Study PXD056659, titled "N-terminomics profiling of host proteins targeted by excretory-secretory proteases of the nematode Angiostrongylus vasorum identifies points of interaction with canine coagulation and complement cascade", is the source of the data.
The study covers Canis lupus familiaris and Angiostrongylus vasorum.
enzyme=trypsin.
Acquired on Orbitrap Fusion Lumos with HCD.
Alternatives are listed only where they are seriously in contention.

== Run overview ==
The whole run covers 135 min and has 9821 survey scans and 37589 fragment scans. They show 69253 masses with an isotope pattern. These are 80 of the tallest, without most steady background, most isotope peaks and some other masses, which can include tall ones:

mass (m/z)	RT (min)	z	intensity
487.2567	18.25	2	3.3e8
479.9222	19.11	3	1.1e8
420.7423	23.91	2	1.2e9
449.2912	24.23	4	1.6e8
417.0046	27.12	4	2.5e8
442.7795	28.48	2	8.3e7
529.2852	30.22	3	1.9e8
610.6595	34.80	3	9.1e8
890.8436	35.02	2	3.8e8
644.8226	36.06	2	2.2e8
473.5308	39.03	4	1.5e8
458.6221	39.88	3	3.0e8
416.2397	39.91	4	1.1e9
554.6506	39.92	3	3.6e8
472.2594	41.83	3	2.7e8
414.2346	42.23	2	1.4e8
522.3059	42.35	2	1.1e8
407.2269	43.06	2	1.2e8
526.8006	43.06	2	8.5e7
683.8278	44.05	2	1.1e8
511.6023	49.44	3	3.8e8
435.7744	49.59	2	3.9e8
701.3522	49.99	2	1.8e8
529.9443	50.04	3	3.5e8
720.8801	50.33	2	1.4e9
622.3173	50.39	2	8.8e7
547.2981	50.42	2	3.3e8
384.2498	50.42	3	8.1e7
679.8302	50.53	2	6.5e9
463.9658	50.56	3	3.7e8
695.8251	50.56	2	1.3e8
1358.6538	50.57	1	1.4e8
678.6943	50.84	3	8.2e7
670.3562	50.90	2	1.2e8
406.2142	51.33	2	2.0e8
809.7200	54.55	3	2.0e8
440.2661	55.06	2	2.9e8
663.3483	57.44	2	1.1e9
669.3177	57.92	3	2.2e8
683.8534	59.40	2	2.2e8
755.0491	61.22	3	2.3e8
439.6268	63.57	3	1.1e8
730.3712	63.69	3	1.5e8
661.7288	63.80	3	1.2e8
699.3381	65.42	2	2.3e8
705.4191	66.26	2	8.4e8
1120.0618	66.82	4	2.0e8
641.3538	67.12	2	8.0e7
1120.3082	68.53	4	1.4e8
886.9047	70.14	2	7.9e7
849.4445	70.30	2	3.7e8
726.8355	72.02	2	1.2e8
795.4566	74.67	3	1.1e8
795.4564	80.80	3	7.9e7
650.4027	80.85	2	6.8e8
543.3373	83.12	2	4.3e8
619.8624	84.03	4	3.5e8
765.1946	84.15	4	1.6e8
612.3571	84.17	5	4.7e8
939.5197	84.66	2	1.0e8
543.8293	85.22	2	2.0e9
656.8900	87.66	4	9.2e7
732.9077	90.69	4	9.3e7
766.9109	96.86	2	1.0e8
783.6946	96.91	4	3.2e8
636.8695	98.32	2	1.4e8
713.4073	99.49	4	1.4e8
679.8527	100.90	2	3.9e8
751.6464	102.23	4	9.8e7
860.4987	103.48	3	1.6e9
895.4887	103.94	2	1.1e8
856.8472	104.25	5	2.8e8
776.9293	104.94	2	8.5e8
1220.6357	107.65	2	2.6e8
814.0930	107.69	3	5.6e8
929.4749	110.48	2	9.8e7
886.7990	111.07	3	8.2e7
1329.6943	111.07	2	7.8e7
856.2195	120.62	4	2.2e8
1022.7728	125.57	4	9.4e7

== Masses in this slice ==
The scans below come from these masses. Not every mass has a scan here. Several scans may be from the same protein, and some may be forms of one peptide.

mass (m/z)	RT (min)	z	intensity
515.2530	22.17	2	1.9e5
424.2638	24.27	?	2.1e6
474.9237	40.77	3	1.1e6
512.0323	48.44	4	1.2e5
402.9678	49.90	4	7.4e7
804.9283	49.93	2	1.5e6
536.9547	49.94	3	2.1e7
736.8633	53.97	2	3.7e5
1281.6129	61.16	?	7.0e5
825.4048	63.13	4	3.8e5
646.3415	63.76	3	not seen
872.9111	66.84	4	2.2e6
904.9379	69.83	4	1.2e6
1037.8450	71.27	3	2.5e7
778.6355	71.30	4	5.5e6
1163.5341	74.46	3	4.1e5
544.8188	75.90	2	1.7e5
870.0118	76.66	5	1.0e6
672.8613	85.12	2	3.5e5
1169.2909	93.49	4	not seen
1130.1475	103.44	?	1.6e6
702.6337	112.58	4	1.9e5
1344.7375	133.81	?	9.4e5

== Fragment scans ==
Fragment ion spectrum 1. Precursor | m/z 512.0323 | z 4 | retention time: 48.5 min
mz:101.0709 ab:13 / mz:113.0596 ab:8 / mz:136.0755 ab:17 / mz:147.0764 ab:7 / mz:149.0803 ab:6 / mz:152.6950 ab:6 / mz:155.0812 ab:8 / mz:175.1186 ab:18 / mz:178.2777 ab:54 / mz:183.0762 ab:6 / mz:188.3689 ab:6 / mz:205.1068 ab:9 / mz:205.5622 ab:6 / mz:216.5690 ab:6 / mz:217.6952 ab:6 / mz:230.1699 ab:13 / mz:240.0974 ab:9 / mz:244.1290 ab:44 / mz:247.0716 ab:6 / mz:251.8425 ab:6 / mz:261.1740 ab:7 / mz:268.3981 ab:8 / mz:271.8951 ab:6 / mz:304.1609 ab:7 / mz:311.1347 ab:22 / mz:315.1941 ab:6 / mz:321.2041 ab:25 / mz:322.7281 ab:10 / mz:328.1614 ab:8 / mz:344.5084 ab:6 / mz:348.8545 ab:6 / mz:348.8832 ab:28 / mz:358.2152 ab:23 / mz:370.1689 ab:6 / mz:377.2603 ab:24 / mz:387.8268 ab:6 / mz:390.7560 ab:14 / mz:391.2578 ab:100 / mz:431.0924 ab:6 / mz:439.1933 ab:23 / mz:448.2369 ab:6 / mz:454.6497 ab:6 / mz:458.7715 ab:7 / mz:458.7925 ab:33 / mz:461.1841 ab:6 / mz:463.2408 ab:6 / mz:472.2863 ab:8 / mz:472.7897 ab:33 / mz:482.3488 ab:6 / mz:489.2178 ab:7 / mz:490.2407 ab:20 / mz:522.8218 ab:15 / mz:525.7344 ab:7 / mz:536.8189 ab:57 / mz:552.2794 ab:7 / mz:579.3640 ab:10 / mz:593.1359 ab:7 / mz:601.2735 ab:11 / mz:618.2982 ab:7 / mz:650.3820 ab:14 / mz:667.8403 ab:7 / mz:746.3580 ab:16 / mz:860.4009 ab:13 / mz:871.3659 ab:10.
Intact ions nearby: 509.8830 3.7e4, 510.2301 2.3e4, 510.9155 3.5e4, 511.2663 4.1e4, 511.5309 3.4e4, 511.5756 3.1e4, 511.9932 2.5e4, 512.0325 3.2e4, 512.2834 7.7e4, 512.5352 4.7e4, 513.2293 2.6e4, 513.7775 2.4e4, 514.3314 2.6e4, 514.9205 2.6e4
Peptide candidates:
1. [TMT6plex]-GK[TMT6plex]HYQINQQWER (confidence 99%)
Assignments:
ion	m/z
imm. Q	101.0709
imm. Y	136.0755
y1	175.1186
whole tag	230.1699
b3³⁺	261.1740
y2	304.1609
b2²⁺	322.7281
b5³⁺	358.2152
b3²⁺	391.2578
b4²⁺	472.7897
y3	490.2407
b5²⁺	536.8189
y4-NH3	601.2735
y4	618.2982
b7²⁺	650.3820
y5	746.3580
y6	860.4009

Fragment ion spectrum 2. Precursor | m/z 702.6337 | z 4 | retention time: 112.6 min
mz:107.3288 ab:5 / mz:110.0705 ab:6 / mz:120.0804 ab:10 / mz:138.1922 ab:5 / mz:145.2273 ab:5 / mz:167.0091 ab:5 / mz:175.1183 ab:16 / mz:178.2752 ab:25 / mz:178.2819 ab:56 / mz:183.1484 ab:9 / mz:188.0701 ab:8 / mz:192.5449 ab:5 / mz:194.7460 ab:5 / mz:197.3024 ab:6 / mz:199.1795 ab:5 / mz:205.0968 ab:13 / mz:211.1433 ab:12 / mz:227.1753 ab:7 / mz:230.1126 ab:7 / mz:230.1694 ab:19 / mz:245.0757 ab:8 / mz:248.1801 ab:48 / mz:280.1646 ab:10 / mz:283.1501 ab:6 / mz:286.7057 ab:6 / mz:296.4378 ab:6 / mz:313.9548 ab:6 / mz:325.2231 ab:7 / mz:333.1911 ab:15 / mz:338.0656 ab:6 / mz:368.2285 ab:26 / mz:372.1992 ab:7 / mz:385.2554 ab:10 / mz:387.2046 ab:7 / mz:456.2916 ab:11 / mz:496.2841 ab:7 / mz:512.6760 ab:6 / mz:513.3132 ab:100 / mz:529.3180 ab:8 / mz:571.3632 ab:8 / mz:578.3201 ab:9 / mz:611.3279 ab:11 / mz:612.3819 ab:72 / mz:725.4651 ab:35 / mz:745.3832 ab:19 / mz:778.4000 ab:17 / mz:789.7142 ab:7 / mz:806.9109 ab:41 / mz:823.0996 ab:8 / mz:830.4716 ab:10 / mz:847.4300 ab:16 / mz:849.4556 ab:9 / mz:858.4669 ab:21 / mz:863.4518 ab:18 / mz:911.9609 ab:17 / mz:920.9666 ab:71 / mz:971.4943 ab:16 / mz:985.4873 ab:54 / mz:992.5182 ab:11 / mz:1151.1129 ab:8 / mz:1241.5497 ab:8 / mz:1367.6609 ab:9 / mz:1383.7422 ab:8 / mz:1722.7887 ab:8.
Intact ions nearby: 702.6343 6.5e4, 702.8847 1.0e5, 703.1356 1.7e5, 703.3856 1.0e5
Peptide candidates:
1. [TMT6plex]-FGGVLHLSDLDGDGLDEIIVGAPLR (confidence 99%)
Assignments:
ion	m/z
imm. H	110.0705
imm. F	120.0804
y1	175.1183
internal-PL-CO	183.1484
internal-II-CO	199.1795
internal-PL	211.1433
internal-II	227.1753
whole tag	230.1694
internal-DE	245.0757
y3-NH3	368.2285
y3	385.2554
y4	456.2916
y5-NH3	496.2841
y5	513.3132
b9²⁺	578.3201
y6	612.3819
y7	725.4651
b13²⁺	778.4000
b14²⁺	806.9109
b15²⁺	863.4518
b16-H2O²⁺	911.9609
b16²⁺	920.9666
b17²⁺	985.4873
b11	1383.7422

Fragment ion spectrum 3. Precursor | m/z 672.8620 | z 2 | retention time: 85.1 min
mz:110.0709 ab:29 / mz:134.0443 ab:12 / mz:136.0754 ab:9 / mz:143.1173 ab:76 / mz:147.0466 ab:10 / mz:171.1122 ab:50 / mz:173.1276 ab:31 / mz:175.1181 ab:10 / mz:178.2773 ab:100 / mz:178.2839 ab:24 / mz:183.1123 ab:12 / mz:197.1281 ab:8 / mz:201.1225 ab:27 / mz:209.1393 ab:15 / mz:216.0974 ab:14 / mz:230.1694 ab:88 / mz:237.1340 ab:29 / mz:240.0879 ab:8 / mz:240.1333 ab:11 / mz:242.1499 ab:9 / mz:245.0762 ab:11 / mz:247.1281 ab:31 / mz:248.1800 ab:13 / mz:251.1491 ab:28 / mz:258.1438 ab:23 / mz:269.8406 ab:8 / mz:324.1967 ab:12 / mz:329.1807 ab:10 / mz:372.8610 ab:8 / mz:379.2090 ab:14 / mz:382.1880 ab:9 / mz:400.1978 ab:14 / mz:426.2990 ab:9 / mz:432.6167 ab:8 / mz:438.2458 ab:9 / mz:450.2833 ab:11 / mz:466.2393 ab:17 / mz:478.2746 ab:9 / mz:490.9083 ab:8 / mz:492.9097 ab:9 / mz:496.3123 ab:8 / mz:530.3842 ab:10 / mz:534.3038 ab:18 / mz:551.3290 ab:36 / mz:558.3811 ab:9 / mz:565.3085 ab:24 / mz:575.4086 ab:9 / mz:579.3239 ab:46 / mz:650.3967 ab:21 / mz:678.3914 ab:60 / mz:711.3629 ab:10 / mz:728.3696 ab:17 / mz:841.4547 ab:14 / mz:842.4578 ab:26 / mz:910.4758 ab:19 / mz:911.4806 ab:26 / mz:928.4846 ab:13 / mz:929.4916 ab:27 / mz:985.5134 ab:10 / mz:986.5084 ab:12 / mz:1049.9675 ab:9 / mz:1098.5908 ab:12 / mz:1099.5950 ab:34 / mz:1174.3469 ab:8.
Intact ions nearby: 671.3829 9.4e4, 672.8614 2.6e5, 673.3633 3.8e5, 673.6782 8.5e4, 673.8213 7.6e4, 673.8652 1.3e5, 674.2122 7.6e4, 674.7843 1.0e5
Peptide candidates:
1. LSGALHVYSLGLD (confidence 98%)
Assignments:
ion	m/z
imm. H	110.0709
y1	134.0443
imm. Y	136.0754
a2	173.1276
b2-H2O	183.1123
b2	201.1225
internal-SGA	216.0974
b3-H2O	240.1333
internal-GAL	242.1499
y2	247.1281
b3	258.1438
b4	329.1807
internal-GALH	379.2090
internal-HVY	400.1978
a6	551.3290
b6	579.3239
a7	650.3967
b7	678.3914
b8	841.4547
b9-H2O	910.4758
b9	928.4846
b11	1098.5908

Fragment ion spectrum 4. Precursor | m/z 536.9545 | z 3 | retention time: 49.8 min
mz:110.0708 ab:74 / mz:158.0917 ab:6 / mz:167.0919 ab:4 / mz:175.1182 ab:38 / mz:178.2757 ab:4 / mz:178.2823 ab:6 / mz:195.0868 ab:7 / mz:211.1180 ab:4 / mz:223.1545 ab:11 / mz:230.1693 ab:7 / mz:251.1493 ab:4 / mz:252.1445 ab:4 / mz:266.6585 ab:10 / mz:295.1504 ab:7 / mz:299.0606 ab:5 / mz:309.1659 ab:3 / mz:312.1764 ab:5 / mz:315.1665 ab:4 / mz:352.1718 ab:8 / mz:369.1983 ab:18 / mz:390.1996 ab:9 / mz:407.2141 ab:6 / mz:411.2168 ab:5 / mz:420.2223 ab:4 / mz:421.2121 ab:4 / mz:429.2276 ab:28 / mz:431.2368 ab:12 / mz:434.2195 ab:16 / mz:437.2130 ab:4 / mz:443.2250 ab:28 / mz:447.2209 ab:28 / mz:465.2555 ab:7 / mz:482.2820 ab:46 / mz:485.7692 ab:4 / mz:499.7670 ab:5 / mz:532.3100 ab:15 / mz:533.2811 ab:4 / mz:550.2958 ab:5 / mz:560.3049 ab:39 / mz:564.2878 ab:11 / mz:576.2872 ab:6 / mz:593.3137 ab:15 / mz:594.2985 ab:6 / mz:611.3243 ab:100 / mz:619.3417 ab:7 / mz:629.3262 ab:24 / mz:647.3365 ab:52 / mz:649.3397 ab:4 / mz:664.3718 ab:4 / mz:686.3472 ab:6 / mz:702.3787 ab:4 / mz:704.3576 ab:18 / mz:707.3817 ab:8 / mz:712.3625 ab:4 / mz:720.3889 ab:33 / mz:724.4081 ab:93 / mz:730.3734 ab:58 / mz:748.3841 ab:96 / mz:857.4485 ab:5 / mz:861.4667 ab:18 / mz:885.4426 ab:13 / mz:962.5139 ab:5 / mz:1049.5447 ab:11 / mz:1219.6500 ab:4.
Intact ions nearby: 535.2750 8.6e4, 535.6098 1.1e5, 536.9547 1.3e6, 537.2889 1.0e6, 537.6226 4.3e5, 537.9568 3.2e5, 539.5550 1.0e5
Peptide candidates:
1. [TMT6plex]-C[Carbamidomethyl]GISTHIEIGHR (confidence 99%)
Assignments:
ion	m/z
imm. H	110.0708
y1-NH3	158.0917
internal-GH-CO	167.0919
y1	175.1182
internal-GH	195.0868
internal-HI-CO	223.1545
whole tag	230.1693
internal-HI	251.1493
y2-NH3	295.1504
y2	312.1764
y3-NH3	352.1718
y3	369.1983
b1	390.1996
y7²⁺	431.2368
b6-H2O²⁺	434.2195
internal-EIGH	437.2130
b6²⁺	443.2250
b2	447.2209
y4-NH3	465.2555
y4	482.2820
b7²⁺	499.7670
a3	532.3100
b3	560.3049
b8²⁺	564.2878
y5-H2O	593.3137
y5-NH3	594.2985
y5	611.3243
a4	619.3417
b4-H2O	629.3262
b4	647.3365
b10²⁺	649.3397
y6-NH3	707.3817
a5	720.3889
y6	724.4081
b5-H2O	730.3734
b5	748.3841
a6	857.4485
y7	861.4667
b6	885.4426
y8	962.5139
y9	1049.5447
y11	1219.6500

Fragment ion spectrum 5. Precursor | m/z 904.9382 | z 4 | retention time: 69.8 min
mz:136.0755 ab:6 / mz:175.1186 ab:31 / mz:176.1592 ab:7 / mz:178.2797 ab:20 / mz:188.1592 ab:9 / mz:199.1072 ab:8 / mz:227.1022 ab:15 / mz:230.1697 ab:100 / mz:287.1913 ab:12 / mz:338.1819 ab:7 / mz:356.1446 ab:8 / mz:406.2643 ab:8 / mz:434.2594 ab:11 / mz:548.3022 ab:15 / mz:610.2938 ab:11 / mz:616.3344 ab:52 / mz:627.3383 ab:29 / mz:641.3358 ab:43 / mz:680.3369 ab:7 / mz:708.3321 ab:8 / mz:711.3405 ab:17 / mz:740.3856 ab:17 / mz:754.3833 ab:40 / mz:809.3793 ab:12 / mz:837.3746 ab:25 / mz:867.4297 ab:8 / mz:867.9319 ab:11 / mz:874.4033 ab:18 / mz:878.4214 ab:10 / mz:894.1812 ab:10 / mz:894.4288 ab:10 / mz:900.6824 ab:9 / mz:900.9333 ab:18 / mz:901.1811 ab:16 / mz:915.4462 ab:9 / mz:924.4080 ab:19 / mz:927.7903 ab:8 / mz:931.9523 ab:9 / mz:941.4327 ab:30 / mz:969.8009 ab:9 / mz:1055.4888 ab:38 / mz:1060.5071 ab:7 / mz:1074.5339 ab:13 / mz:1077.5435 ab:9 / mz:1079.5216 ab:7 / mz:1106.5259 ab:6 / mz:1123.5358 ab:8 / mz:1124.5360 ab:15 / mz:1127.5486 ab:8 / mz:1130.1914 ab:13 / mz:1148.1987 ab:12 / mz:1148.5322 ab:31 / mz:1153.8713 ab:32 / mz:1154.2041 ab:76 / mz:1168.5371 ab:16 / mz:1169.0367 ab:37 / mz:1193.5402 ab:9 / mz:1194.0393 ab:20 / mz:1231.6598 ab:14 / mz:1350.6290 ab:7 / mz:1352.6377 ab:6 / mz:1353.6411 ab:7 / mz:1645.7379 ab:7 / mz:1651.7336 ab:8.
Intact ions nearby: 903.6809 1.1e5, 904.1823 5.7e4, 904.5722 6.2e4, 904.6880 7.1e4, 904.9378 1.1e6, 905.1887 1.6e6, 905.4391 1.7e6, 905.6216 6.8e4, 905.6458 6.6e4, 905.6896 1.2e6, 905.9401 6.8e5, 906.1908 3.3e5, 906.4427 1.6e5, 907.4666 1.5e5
Peptide candidates:
1. [TMT6plex]-GFNC[Carbamidomethyl]ESK[TMT6plex]PEPEETC[Carbamidomethyl]FDK[TMT6plex]YTGNTYR (confidence 99%)
Assignments:
ion	m/z
imm. Y	136.0755
y1	175.1186
whole tag	230.1697
b1	287.1913
y2	338.1819
internal-EPE	356.1446
a2	406.2643
b2	434.2594
b3	548.3022
y5	610.2938
y8²⁺	616.3344
b7²⁺	641.3358
a4	680.3369
b4	708.3321
y6	711.3405
b9²⁺	754.3833
a5	809.3793
b5	837.3746
b11²⁺	867.4297
b11²⁺ iso1	867.9319
y7	874.4033
p-NH3⁴⁺	900.6824
p-NH3⁴⁺ iso1	900.9333
p-NH3⁴⁺ iso2	901.1811
b6	924.4080
b12²⁺	931.9523
y15²⁺	1055.4888
b23³⁺	1148.1987
b23³⁺ iso1	1148.5322
y17²⁺	1168.5371
y17²⁺ iso1	1169.0367
b16²⁺	1193.5402
b16²⁺ iso1	1194.0393
y8	1231.6598

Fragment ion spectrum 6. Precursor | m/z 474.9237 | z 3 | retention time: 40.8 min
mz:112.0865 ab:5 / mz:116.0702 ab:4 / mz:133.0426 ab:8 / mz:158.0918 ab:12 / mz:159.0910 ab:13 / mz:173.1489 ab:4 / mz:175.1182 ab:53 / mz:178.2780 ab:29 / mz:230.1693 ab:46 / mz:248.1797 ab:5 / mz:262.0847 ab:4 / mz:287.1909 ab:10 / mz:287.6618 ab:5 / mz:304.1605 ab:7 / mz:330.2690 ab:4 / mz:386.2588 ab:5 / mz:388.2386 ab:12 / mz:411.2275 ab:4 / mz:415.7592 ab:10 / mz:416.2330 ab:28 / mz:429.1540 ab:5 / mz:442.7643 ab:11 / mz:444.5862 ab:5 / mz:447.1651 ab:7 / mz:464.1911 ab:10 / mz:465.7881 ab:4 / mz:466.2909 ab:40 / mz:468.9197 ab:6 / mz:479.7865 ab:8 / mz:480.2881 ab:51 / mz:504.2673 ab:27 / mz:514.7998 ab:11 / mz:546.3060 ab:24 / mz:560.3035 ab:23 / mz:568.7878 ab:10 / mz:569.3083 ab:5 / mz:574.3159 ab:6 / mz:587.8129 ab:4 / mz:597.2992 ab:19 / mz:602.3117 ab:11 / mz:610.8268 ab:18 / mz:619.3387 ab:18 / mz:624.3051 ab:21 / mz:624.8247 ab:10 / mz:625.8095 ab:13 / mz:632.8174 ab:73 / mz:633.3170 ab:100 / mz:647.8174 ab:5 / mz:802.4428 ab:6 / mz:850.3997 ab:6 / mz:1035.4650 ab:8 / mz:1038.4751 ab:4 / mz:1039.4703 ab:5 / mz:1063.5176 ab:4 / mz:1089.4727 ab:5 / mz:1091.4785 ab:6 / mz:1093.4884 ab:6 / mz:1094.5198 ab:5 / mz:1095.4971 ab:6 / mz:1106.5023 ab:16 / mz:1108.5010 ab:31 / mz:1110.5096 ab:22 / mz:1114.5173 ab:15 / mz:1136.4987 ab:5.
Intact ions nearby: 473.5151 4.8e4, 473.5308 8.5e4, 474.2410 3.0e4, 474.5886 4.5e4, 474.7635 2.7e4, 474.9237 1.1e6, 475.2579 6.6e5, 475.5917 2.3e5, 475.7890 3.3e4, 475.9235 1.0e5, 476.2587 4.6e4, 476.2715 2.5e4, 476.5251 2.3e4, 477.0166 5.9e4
Peptide candidates:
1. [TMT6plex]-GEWK[TMT6plex]C[Carbamidomethyl]ER (confidence 99%)
Assignments:
ion	m/z
imm. R-NH3	112.0865
imm. C(cam)	133.0426
y1-NH3	158.0918
imm. W	159.0910
y1	175.1182
whole tag	230.1693
b1	287.1909
y2	304.1605
a2	388.2386
y4²⁺	411.2275
b2	416.2330
y3-NH3	447.1651
y3	464.1911
p-H2O³⁺	468.9197
b4²⁺	480.2881
y5²⁺	504.2673
b5²⁺	560.3035
y6²⁺	568.7878
a3	574.3159
b3	602.3117
b6²⁺	624.8247

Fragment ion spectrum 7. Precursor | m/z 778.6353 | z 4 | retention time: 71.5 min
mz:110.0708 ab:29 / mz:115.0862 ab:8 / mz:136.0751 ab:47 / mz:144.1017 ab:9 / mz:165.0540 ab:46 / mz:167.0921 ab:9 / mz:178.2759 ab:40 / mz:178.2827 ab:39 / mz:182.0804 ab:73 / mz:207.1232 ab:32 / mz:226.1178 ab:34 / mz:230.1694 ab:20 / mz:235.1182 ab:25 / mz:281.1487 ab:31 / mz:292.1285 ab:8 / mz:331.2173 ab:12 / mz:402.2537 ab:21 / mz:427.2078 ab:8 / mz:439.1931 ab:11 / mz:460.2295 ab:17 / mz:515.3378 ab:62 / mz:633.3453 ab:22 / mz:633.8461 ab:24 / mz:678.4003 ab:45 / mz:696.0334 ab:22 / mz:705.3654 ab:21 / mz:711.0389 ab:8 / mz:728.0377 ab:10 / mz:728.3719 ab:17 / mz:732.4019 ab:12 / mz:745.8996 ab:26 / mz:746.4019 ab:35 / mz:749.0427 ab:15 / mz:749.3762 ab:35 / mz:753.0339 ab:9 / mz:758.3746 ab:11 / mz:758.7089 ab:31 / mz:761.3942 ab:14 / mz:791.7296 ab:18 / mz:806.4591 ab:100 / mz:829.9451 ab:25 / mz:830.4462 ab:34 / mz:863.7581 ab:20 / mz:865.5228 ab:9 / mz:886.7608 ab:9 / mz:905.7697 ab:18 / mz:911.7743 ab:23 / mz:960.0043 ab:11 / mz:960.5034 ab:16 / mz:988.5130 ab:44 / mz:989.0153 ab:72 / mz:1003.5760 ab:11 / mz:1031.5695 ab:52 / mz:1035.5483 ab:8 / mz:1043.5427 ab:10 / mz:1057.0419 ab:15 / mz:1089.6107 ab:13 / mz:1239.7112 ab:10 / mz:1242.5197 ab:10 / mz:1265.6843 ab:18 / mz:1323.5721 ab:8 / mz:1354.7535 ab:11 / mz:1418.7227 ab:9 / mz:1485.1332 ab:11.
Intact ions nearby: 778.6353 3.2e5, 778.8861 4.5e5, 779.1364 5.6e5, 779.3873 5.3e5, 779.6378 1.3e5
Peptide candidates:
1. [TMT6plex]-TAIYQPQPHPQPAPYGHC[Carbamidomethyl]VTDSGVVY (confidence 99%)
Assignments:
ion	m/z
imm. H	110.0708
imm. Y	136.0751
y1	182.0804
internal-PH-CO	207.1232
internal-QP	226.1178
whole tag	230.1694
internal-PH	235.1182
y2	281.1487
internal-YQ	292.1285
b1	331.2173
b2	402.2537
internal-PQPH	460.2295
b3	515.3378
b9²⁺	633.3453
b9²⁺ iso1	633.8461
b4	678.4003
b11²⁺	745.8996
b11²⁺ iso1	746.4019
b18³⁺	758.3746
b5	806.4591
b13²⁺	829.9451
b13²⁺ iso1	830.4462
b15²⁺	960.0043
b15²⁺ iso1	960.5034
b16²⁺	988.5130
b16²⁺ iso1	989.0153
a7	1003.5760
b7	1031.5695
b17²⁺	1057.0419
b9	1265.6843

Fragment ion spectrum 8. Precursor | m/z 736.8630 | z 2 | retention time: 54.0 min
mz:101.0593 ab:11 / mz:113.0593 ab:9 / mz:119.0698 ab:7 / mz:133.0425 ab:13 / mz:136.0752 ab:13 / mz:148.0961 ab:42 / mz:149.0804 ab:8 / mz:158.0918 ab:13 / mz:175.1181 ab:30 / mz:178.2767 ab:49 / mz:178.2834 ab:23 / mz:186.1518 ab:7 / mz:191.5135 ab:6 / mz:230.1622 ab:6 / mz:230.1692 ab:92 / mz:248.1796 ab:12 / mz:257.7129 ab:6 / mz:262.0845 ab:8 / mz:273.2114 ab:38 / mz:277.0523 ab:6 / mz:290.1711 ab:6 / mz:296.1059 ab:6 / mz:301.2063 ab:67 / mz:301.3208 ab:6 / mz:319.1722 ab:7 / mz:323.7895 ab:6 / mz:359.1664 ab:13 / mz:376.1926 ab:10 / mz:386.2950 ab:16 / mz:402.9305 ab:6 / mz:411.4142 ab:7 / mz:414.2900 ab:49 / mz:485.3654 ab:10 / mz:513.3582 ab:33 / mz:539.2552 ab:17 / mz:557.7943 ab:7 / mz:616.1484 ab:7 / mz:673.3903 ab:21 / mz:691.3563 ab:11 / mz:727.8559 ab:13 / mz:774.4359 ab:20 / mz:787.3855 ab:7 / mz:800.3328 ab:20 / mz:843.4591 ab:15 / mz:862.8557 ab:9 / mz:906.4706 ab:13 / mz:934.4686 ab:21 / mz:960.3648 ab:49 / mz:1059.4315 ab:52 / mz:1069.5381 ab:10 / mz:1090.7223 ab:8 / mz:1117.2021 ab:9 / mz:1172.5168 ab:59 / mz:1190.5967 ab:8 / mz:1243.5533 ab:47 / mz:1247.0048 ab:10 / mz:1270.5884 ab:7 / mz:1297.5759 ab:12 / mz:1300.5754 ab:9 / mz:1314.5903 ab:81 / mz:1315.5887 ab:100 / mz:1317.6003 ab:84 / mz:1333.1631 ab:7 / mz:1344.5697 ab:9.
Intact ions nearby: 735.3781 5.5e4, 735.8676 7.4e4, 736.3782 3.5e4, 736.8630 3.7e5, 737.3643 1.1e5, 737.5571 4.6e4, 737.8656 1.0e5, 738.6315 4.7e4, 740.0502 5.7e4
Peptide candidates:
1. [TMT6plex]-ALVC[Carbamidomethyl]TC[Carbamidomethyl]YGGSR (confidence 99%)
Assignments:
ion	m/z
imm. C(cam)	133.0425
imm. Y	136.0752
y1-NH3	158.0918
y1	175.1181
whole tag	230.1692
internal-C[Carbamidomethyl]T	262.0845
a1	273.2114
b1	301.2063
y3	319.1722
y4-NH3	359.1664
y4	376.1926
a2	386.2950
b2	414.2900
a3	485.3654
b3	513.3582
y5	539.2552
b4	673.3903
p-H2O²⁺	727.8559
b5	774.4359
y7	800.3328
a6	906.4706
b6	934.4686
y8	960.3648
y9	1059.4315
y10	1172.5168

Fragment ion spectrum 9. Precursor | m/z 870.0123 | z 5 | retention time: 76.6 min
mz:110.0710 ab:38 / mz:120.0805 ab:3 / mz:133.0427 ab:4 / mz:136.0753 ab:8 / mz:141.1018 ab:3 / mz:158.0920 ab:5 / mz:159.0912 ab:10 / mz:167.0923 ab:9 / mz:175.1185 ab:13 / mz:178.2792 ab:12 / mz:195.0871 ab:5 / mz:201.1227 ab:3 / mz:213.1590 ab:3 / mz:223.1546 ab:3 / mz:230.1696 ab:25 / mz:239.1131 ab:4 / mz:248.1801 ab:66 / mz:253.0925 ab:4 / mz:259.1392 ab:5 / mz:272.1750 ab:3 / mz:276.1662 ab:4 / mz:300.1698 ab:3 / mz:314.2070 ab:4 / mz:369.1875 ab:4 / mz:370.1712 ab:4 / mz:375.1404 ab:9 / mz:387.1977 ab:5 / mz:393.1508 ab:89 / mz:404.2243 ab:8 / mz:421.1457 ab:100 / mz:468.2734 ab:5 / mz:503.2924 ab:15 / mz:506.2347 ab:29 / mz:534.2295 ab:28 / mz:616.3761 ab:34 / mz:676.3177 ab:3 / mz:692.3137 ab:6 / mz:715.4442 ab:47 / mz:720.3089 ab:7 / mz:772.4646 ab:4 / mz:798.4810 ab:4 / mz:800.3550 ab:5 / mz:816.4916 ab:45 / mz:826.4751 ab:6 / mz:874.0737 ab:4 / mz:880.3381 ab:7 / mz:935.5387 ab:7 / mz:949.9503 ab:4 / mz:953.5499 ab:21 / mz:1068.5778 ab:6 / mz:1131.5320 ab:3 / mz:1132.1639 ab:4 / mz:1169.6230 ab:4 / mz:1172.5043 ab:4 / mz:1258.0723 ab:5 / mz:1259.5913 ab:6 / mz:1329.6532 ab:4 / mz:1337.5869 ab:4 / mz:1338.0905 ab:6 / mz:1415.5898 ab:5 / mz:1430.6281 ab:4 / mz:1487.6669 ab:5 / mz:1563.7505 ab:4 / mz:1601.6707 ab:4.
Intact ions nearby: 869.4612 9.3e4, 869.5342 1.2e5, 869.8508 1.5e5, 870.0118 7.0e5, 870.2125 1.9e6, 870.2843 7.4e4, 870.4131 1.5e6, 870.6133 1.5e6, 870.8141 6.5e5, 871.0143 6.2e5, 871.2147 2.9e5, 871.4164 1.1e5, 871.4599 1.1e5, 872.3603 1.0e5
Peptide candidates:
1. [TMT6plex]-QDGHLWC[Carbamidomethyl]STTSN[Ammonia-loss]YEQDQK[TMT6plex]YSFC[Carbamidomethyl]TDHTVLVQTR (confidence 15%)
2. [TMT6plex]-Q[Ammonia-loss]DGHLWC[Carbamidomethyl]STTSNYEQDQK[TMT6plex]YSFC[Carbamidomethyl]TDHTVLVQTR (confidence 15%)
Assignments (top candidate):
ion	m/z
imm. H	110.0710
imm. F	120.0805
imm. C(cam)	133.0427
imm. Y	136.0753
y1-NH3	158.0920
imm. W	159.0912
y1	175.1185
whole tag	230.1696
y2-NH3	259.1392
y2	276.1662
internal-TVL	314.2070
y3-NH3	387.1977
y3	404.2243
y8-H2O²⁺	468.2734
y4	503.2924
y5	616.3761
y6	715.4442
y7-H2O	798.4810
b12²⁺	800.3550
y7	816.4916
b18³⁺	874.0737
y8-H2O	935.5387
y8	953.5499
y9	1068.5778
y10	1169.6230
y11	1329.6532
y13	1563.7505

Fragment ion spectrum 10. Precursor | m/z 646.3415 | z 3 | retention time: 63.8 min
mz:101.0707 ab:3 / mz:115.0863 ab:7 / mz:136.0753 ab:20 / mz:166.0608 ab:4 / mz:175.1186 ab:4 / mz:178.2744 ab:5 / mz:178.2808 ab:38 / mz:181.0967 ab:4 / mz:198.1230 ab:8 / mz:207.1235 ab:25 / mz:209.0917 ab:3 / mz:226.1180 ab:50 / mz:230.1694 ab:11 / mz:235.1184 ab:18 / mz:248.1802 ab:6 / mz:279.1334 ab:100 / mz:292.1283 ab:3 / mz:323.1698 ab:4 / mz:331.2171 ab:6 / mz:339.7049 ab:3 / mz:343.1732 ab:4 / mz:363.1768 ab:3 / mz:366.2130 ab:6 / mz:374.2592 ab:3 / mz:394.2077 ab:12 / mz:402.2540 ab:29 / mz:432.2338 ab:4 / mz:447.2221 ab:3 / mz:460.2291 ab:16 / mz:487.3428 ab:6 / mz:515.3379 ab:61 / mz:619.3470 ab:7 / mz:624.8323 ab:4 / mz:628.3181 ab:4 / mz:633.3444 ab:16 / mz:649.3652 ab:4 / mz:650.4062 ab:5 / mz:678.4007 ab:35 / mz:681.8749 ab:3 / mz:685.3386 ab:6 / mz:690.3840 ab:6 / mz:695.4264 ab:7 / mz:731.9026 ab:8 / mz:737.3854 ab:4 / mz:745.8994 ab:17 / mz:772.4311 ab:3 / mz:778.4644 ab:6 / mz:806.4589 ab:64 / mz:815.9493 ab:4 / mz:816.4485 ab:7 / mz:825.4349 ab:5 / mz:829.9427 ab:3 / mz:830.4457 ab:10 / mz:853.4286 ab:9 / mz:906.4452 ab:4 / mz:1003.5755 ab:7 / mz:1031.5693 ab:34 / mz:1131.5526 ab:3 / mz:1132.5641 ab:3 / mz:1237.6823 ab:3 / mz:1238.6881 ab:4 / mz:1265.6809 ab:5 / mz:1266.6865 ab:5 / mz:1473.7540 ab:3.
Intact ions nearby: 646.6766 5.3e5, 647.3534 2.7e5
Compared with scan 7, this peptide measures about 1174.51 Da lighter. The peaks in common include that scan's b3, b4, b5, b7, b9, b9²⁺, b11²⁺ and b13²⁺.
Peptide candidates:
1. [TMT6plex]-TAIYQPQPHPQPAPY (confidence 99%)
Assignments:
ion	m/z
imm. Q	101.0707
imm. Y	136.0753
internal-QP-CO	198.1230
internal-PH-CO	207.1235
internal-QP	226.1180
whole tag	230.1694
internal-PH	235.1184
y2	279.1334
internal-YQ	292.1283
internal-PQP	323.1698
b1	331.2171
internal-QPH	363.1768
a2	374.2592
internal-PQPA	394.2077
b2	402.2540
y4	447.2221
internal-PQPH	460.2291
a3	487.3428
b3	515.3379
b9-NH3²⁺	624.8323
internal-PHPQPA	628.3181
b9²⁺	633.3444
a4	650.4062
b4	678.4007
b10²⁺	681.8749
internal-PQPHPQ	685.3386
b11-NH3²⁺	737.3854
b11²⁺	745.8994
a5	778.4644
b5	806.4589
b13²⁺	829.9427
y8	906.4452
a7	1003.5755
b7	1031.5693
y10	1131.5526
y10 iso1	1132.5641
a9	1237.6823
a9 iso1	1238.6881
b9	1265.6809
b9 iso1	1266.6865
b11-NH3	1473.7540

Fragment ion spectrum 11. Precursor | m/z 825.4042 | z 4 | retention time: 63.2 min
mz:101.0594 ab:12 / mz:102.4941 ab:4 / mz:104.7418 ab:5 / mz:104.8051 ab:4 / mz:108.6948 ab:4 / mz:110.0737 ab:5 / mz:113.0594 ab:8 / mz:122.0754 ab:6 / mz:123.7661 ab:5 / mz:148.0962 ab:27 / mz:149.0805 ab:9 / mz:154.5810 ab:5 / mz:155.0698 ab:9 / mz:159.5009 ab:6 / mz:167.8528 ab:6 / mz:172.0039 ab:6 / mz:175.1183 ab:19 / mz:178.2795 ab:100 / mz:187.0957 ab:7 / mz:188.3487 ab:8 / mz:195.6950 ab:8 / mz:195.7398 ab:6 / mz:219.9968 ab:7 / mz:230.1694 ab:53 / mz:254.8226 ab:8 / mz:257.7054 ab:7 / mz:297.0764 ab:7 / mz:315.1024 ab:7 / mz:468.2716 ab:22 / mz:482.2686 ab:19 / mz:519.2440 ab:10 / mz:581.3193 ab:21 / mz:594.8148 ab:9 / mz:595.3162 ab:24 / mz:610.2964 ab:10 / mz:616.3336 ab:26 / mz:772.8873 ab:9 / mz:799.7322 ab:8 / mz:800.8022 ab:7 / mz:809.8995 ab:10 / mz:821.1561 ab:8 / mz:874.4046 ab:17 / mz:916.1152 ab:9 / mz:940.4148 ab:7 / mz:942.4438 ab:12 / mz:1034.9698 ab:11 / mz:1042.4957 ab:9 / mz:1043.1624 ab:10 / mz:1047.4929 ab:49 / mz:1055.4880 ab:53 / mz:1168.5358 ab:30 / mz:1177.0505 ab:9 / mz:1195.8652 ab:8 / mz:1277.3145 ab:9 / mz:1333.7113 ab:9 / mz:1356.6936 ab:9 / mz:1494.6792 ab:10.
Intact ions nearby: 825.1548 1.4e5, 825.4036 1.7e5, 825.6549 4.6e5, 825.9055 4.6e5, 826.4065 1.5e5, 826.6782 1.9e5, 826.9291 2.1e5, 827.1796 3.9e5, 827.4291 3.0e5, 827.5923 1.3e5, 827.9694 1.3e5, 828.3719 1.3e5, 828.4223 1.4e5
Compared with scan 5, this peptide measures about 318.14 Da lighter. Shared peaks include that scan's y1, y5, y7, y8²⁺, y15²⁺ and y17²⁺. Moved by the same mass, divided by the ion's charge: scan 5's b5 to 519.2440 (b2 here), b7²⁺ to 482.2686 (b4²⁺ here), b9²⁺ to 595.3162 (b6²⁺ here), b12²⁺ to 772.8873 (b9²⁺ here).
Peptide candidates:
1. [TMT6plex]-C[Carbamidomethyl]ESK[TMT6plex]PEPEETC[Carbamidomethyl]FDK[TMT6plex]YTGNTYR (confidence 99%)
Assignments:
ion	m/z
y1	175.1183
whole tag	230.1694
b4²⁺	482.2686
b2	519.2440
b6²⁺	595.3162
y5	610.2964
y8²⁺	616.3336
b9²⁺	772.8873
p-NH3⁴⁺	821.1561
y7	874.4046
b17³⁺	916.1152
y13²⁺	942.4438
y15²⁺	1055.4880
y17²⁺	1168.5358

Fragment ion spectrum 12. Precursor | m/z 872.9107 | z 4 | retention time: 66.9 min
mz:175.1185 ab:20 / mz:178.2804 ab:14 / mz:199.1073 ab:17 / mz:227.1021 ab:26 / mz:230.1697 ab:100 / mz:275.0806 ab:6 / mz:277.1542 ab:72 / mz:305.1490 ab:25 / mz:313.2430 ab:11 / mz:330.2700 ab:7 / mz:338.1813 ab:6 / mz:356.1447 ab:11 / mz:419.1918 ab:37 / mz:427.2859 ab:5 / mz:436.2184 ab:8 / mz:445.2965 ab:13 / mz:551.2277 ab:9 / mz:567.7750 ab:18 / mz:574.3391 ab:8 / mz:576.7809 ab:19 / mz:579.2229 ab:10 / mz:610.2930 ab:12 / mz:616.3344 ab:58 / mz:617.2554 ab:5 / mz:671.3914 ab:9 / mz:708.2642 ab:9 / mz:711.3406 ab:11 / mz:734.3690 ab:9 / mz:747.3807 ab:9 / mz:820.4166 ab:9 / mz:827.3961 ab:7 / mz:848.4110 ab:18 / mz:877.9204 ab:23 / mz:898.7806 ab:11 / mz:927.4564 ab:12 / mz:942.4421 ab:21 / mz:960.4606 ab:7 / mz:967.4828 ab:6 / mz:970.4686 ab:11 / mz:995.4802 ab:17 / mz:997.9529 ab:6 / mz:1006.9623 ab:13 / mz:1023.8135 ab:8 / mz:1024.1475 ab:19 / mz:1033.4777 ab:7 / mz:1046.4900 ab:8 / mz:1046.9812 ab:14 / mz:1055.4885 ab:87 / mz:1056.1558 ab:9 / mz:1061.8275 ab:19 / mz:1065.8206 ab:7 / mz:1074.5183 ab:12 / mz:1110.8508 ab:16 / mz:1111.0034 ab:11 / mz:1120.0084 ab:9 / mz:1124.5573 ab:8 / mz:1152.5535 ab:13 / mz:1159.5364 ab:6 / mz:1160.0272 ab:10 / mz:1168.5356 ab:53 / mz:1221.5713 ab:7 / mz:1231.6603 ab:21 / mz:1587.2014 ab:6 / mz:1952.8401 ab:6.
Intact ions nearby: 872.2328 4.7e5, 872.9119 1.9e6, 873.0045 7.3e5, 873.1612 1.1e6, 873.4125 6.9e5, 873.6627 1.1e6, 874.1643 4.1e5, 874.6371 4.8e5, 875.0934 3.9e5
Peptide candidates:
1. [TMT6plex]-GFNC[Carbamidomethyl]ESK[Succinyl]PEPEETC[Carbamidomethyl]FDK[TMT6plex]YTGNTYR with an M+1 precursor (confidence 85%)
Assignments:
ion	m/z
y1	175.1185
whole tag	230.1697
y2	338.1813
internal-EPE	356.1447
y5	610.2930
y8²⁺	616.3344
y6	711.3406
y10²⁺	747.3807
y11²⁺	827.3961
y12²⁺	877.9204
y13²⁺	942.4421
y14-H2O²⁺	997.9529
y14²⁺	1006.9623
y15-H2O²⁺	1046.4900
y15-NH3²⁺	1046.9812
y15²⁺	1055.4885
y16-H2O²⁺	1111.0034
y16²⁺	1120.0084
y17-H2O²⁺	1159.5364
y17-NH3²⁺	1160.0272
y17²⁺	1168.5356
y8	1231.6603

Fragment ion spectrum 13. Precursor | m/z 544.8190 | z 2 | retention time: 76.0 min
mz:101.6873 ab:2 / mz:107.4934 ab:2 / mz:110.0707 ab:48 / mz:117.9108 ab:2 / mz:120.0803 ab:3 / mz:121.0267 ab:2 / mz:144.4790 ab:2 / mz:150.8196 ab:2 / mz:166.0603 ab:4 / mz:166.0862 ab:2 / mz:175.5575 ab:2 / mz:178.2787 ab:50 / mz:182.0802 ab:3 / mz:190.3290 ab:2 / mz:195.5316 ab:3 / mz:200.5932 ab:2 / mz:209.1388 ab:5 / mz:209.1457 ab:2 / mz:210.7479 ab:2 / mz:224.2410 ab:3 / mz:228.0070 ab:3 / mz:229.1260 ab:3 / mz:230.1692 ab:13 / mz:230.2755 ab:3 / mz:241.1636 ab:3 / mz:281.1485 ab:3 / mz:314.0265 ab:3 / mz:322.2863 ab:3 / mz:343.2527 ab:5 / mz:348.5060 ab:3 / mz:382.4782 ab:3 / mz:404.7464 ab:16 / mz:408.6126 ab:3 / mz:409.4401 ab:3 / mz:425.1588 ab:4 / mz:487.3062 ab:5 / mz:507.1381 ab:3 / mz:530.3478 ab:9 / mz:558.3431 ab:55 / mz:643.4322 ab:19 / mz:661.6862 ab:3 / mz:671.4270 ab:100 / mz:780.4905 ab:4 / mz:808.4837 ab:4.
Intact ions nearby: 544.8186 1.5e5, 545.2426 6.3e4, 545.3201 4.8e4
Peptide candidates:
1. [TMT6plex]-LSGALHVY (confidence 98%)
Assignments:
ion	m/z
imm. H	110.0707
y1	182.0802
whole tag	230.1692
y2	281.1485
b1	343.2527
b6²⁺	404.7464
b3	487.3062
a4	530.3478
b4	558.3431
a5	643.4322
b5	671.4270
a6	780.4905
b6	808.4837

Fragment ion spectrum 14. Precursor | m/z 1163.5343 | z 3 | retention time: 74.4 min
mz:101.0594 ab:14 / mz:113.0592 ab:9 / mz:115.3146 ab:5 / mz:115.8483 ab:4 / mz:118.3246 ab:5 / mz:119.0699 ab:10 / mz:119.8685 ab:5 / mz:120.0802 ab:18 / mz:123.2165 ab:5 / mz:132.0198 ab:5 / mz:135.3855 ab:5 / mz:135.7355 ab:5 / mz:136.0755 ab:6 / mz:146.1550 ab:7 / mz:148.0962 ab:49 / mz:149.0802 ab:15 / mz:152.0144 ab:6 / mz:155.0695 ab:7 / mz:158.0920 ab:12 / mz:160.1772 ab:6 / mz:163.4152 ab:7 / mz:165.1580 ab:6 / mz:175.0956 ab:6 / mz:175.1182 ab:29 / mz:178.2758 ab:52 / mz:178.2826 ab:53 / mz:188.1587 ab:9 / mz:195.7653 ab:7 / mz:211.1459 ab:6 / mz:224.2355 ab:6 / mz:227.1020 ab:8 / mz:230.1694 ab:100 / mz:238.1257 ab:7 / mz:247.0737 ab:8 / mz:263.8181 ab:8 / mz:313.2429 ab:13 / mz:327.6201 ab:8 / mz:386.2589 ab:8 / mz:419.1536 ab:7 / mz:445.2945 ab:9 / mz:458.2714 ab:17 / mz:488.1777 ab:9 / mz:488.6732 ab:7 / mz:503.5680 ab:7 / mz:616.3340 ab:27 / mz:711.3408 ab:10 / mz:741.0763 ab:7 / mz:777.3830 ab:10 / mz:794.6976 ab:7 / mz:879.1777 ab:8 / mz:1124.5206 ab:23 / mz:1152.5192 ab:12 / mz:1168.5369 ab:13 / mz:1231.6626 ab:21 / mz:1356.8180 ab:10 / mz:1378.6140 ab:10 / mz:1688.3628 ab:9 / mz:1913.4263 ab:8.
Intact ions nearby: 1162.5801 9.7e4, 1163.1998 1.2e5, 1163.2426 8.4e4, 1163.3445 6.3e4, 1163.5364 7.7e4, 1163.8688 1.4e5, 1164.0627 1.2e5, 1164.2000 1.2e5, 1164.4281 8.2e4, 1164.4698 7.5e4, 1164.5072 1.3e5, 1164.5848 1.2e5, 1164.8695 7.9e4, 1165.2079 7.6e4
Peptide candidates:
1. [TMT6plex]-GFNC[Carbamidomethyl]ESK[Succinyl]PEPEETC[Carbamidomethyl]FDK[TMT6plex]YTGNTYR with an M+1 precursor (confidence 40%)
Assignments:
ion	m/z
imm. F	120.0802
imm. Y	136.0755
y1-NH3	158.0920
y1	175.1182
whole tag	230.1694
y8²⁺	616.3340
y6	711.3408
a7	1124.5206
b7	1152.5192
y17²⁺	1168.5369
y8	1231.6626
b9	1378.6140

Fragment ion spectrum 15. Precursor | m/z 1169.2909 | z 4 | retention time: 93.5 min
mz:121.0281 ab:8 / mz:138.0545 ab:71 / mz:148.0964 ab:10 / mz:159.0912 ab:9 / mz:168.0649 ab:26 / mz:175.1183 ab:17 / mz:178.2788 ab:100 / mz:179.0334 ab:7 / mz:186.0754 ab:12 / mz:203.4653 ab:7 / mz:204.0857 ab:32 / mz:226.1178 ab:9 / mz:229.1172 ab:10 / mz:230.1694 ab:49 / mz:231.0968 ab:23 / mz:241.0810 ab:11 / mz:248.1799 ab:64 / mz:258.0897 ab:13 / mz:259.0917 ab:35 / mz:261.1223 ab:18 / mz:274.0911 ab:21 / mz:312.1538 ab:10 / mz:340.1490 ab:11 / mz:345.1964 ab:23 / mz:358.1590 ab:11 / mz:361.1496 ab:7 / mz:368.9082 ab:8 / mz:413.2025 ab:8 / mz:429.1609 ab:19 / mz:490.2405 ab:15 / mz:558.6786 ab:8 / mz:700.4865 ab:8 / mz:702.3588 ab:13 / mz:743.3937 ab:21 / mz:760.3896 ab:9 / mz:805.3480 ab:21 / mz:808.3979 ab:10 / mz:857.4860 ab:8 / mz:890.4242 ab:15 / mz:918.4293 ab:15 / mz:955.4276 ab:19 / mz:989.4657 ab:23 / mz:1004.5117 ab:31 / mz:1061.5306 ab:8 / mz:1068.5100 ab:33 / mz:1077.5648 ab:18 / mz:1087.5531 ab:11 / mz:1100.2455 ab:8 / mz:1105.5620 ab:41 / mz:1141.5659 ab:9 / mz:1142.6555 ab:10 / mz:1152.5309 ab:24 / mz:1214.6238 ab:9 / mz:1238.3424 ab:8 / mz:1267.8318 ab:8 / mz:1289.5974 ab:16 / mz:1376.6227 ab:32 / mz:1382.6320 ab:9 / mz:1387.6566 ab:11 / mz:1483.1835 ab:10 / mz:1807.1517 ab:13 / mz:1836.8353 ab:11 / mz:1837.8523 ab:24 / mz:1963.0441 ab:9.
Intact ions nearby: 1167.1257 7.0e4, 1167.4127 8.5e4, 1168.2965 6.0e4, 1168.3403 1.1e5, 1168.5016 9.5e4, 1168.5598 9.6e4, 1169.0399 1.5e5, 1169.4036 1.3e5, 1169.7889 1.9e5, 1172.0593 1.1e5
Peptide candidates:
1. [TMT6plex]-EEVVTVGNSVDQGLNQPTDDSC[Carbamidomethyl]FDPYTVSHYAIGEEWER with an M+2 precursor (confidence 55%)
Assignments:
ion	m/z
imm. W	159.0912
y1	175.1183
whole tag	230.1694
y3	490.2405
y6	805.3480
y7	918.4293
y8	989.4657
y9	1152.5309
y10	1289.5974
y11	1376.6227
y15	1836.8353
y15 iso1	1837.8523

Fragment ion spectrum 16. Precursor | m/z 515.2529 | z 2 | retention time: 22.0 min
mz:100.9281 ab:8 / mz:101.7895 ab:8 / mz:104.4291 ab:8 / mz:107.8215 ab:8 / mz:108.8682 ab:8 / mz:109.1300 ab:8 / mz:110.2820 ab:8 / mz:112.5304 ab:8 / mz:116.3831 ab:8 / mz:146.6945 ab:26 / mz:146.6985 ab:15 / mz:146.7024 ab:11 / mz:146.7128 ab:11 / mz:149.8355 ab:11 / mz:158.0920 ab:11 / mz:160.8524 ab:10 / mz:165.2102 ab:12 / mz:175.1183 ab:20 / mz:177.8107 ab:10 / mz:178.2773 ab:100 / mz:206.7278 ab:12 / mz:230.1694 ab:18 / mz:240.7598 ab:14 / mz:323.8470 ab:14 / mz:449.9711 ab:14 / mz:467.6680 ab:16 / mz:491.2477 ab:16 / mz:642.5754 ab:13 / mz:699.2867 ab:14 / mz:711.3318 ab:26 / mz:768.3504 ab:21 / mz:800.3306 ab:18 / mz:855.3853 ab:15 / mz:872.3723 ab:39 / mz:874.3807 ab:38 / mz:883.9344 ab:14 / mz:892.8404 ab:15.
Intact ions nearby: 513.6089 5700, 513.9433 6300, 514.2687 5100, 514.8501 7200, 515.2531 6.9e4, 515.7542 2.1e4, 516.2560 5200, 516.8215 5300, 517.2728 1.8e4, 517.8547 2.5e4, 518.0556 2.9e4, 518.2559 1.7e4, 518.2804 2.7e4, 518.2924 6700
Peptide candidates:
1. [TMT6plex]-TC[Carbamidomethyl]YGGSR (confidence 95%)
Assignments:
ion	m/z
y1-NH3	158.0920
y1	175.1183
whole tag	230.1694
b2	491.2477
y6	699.2867
b4	711.3318
b5	768.3504
b6	855.3853

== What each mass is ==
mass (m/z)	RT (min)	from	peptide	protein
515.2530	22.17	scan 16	[TMT6plex]-TC[Carbamidomethyl]YGGSR	FN1
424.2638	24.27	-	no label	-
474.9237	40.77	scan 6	[TMT6plex]-GEWK[TMT6plex]C[Carbamidomethyl]ER	FN1
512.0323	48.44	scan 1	[TMT6plex]-GK[TMT6plex]HYQINQQWER	FN1
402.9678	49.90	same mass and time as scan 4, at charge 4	[TMT6plex]-C[Carbamidomethyl]GISTHIEIGHR	GPLD1
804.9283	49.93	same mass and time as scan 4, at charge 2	[TMT6plex]-C[Carbamidomethyl]GISTHIEIGHR	GPLD1
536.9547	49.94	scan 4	[TMT6plex]-C[Carbamidomethyl]GISTHIEIGHR	GPLD1
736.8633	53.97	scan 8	[TMT6plex]-ALVC[Carbamidomethyl]TC[Carbamidomethyl]YGGSR	FN1
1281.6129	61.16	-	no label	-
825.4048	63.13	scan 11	[TMT6plex]-C[Carbamidomethyl]ESK[TMT6plex]PEPEETC[Carbamidomethyl]FDK[TMT6plex]YTGNTYR	FN1
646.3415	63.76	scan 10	[TMT6plex]-TAIYQPQPHPQPAPY	FN1
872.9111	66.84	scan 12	[TMT6plex]-GFNC[Carbamidomethyl]ESK[Succinyl]PEPEETC[Carbamidomethyl]FDK[TMT6plex]YTGNTYR with an M+1 precursor	FN1
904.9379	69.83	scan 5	[TMT6plex]-GFNC[Carbamidomethyl]ESK[TMT6plex]PEPEETC[Carbamidomethyl]FDK[TMT6plex]YTGNTYR	FN1
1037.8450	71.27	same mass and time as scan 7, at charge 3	[TMT6plex]-TAIYQPQPHPQPAPYGHC[Carbamidomethyl]VTDSGVVY	FN1
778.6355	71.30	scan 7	[TMT6plex]-TAIYQPQPHPQPAPYGHC[Carbamidomethyl]VTDSGVVY	FN1
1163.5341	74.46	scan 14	[TMT6plex]-GFNC[Carbamidomethyl]ESK[Succinyl]PEPEETC[Carbamidomethyl]FDK[TMT6plex]YTGNTYR with an M+1 precursor (only a guess)	FN1, if the peptide is right
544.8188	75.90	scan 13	[TMT6plex]-LSGALHVY	GPLD1
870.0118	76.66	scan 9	[TMT6plex]-QDGHLWC[Carbamidomethyl]STTSN[Ammonia-loss]YEQDQK[TMT6plex]YSFC[Carbamidomethyl]TDHTVLVQTR (only a guess)	FN1, if the peptide is right
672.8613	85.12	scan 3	LSGALHVYSLGLD	GPLD1
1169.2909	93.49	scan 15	[TMT6plex]-EEVVTVGNSVDQGLNQPTDDSC[Carbamidomethyl]FDPYTVSHYAIGEEWER with an M+2 precursor (uncertain)	a variant or close relative of FN1, if the peptide is right
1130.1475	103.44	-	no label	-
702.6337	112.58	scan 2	[TMT6plex]-FGGVLHLSDLDGDGLDEIIVGAPLR	GPLD1
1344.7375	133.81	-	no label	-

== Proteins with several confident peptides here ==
- Scans 1, 5, 6, 7, 8, 10, 11, 12 and 16: 8 peptides of Fibronectin (FN1, Q28275, Canis lupus). These scans cover residues 33-44, 50-84, 243-249 and 268-293 of its 2208 residues. Scans 9, 14 and 15 may belong here too.
- Scans 2, 3, 4 and 13: 4 peptides of Phosphatidylinositol-glycan-specific phospholipase D (GPLD1, A0A8P0PCS1, Canis lupus). These scans cover residues 27-38, 720-744 and 830-842 of its 842 residues.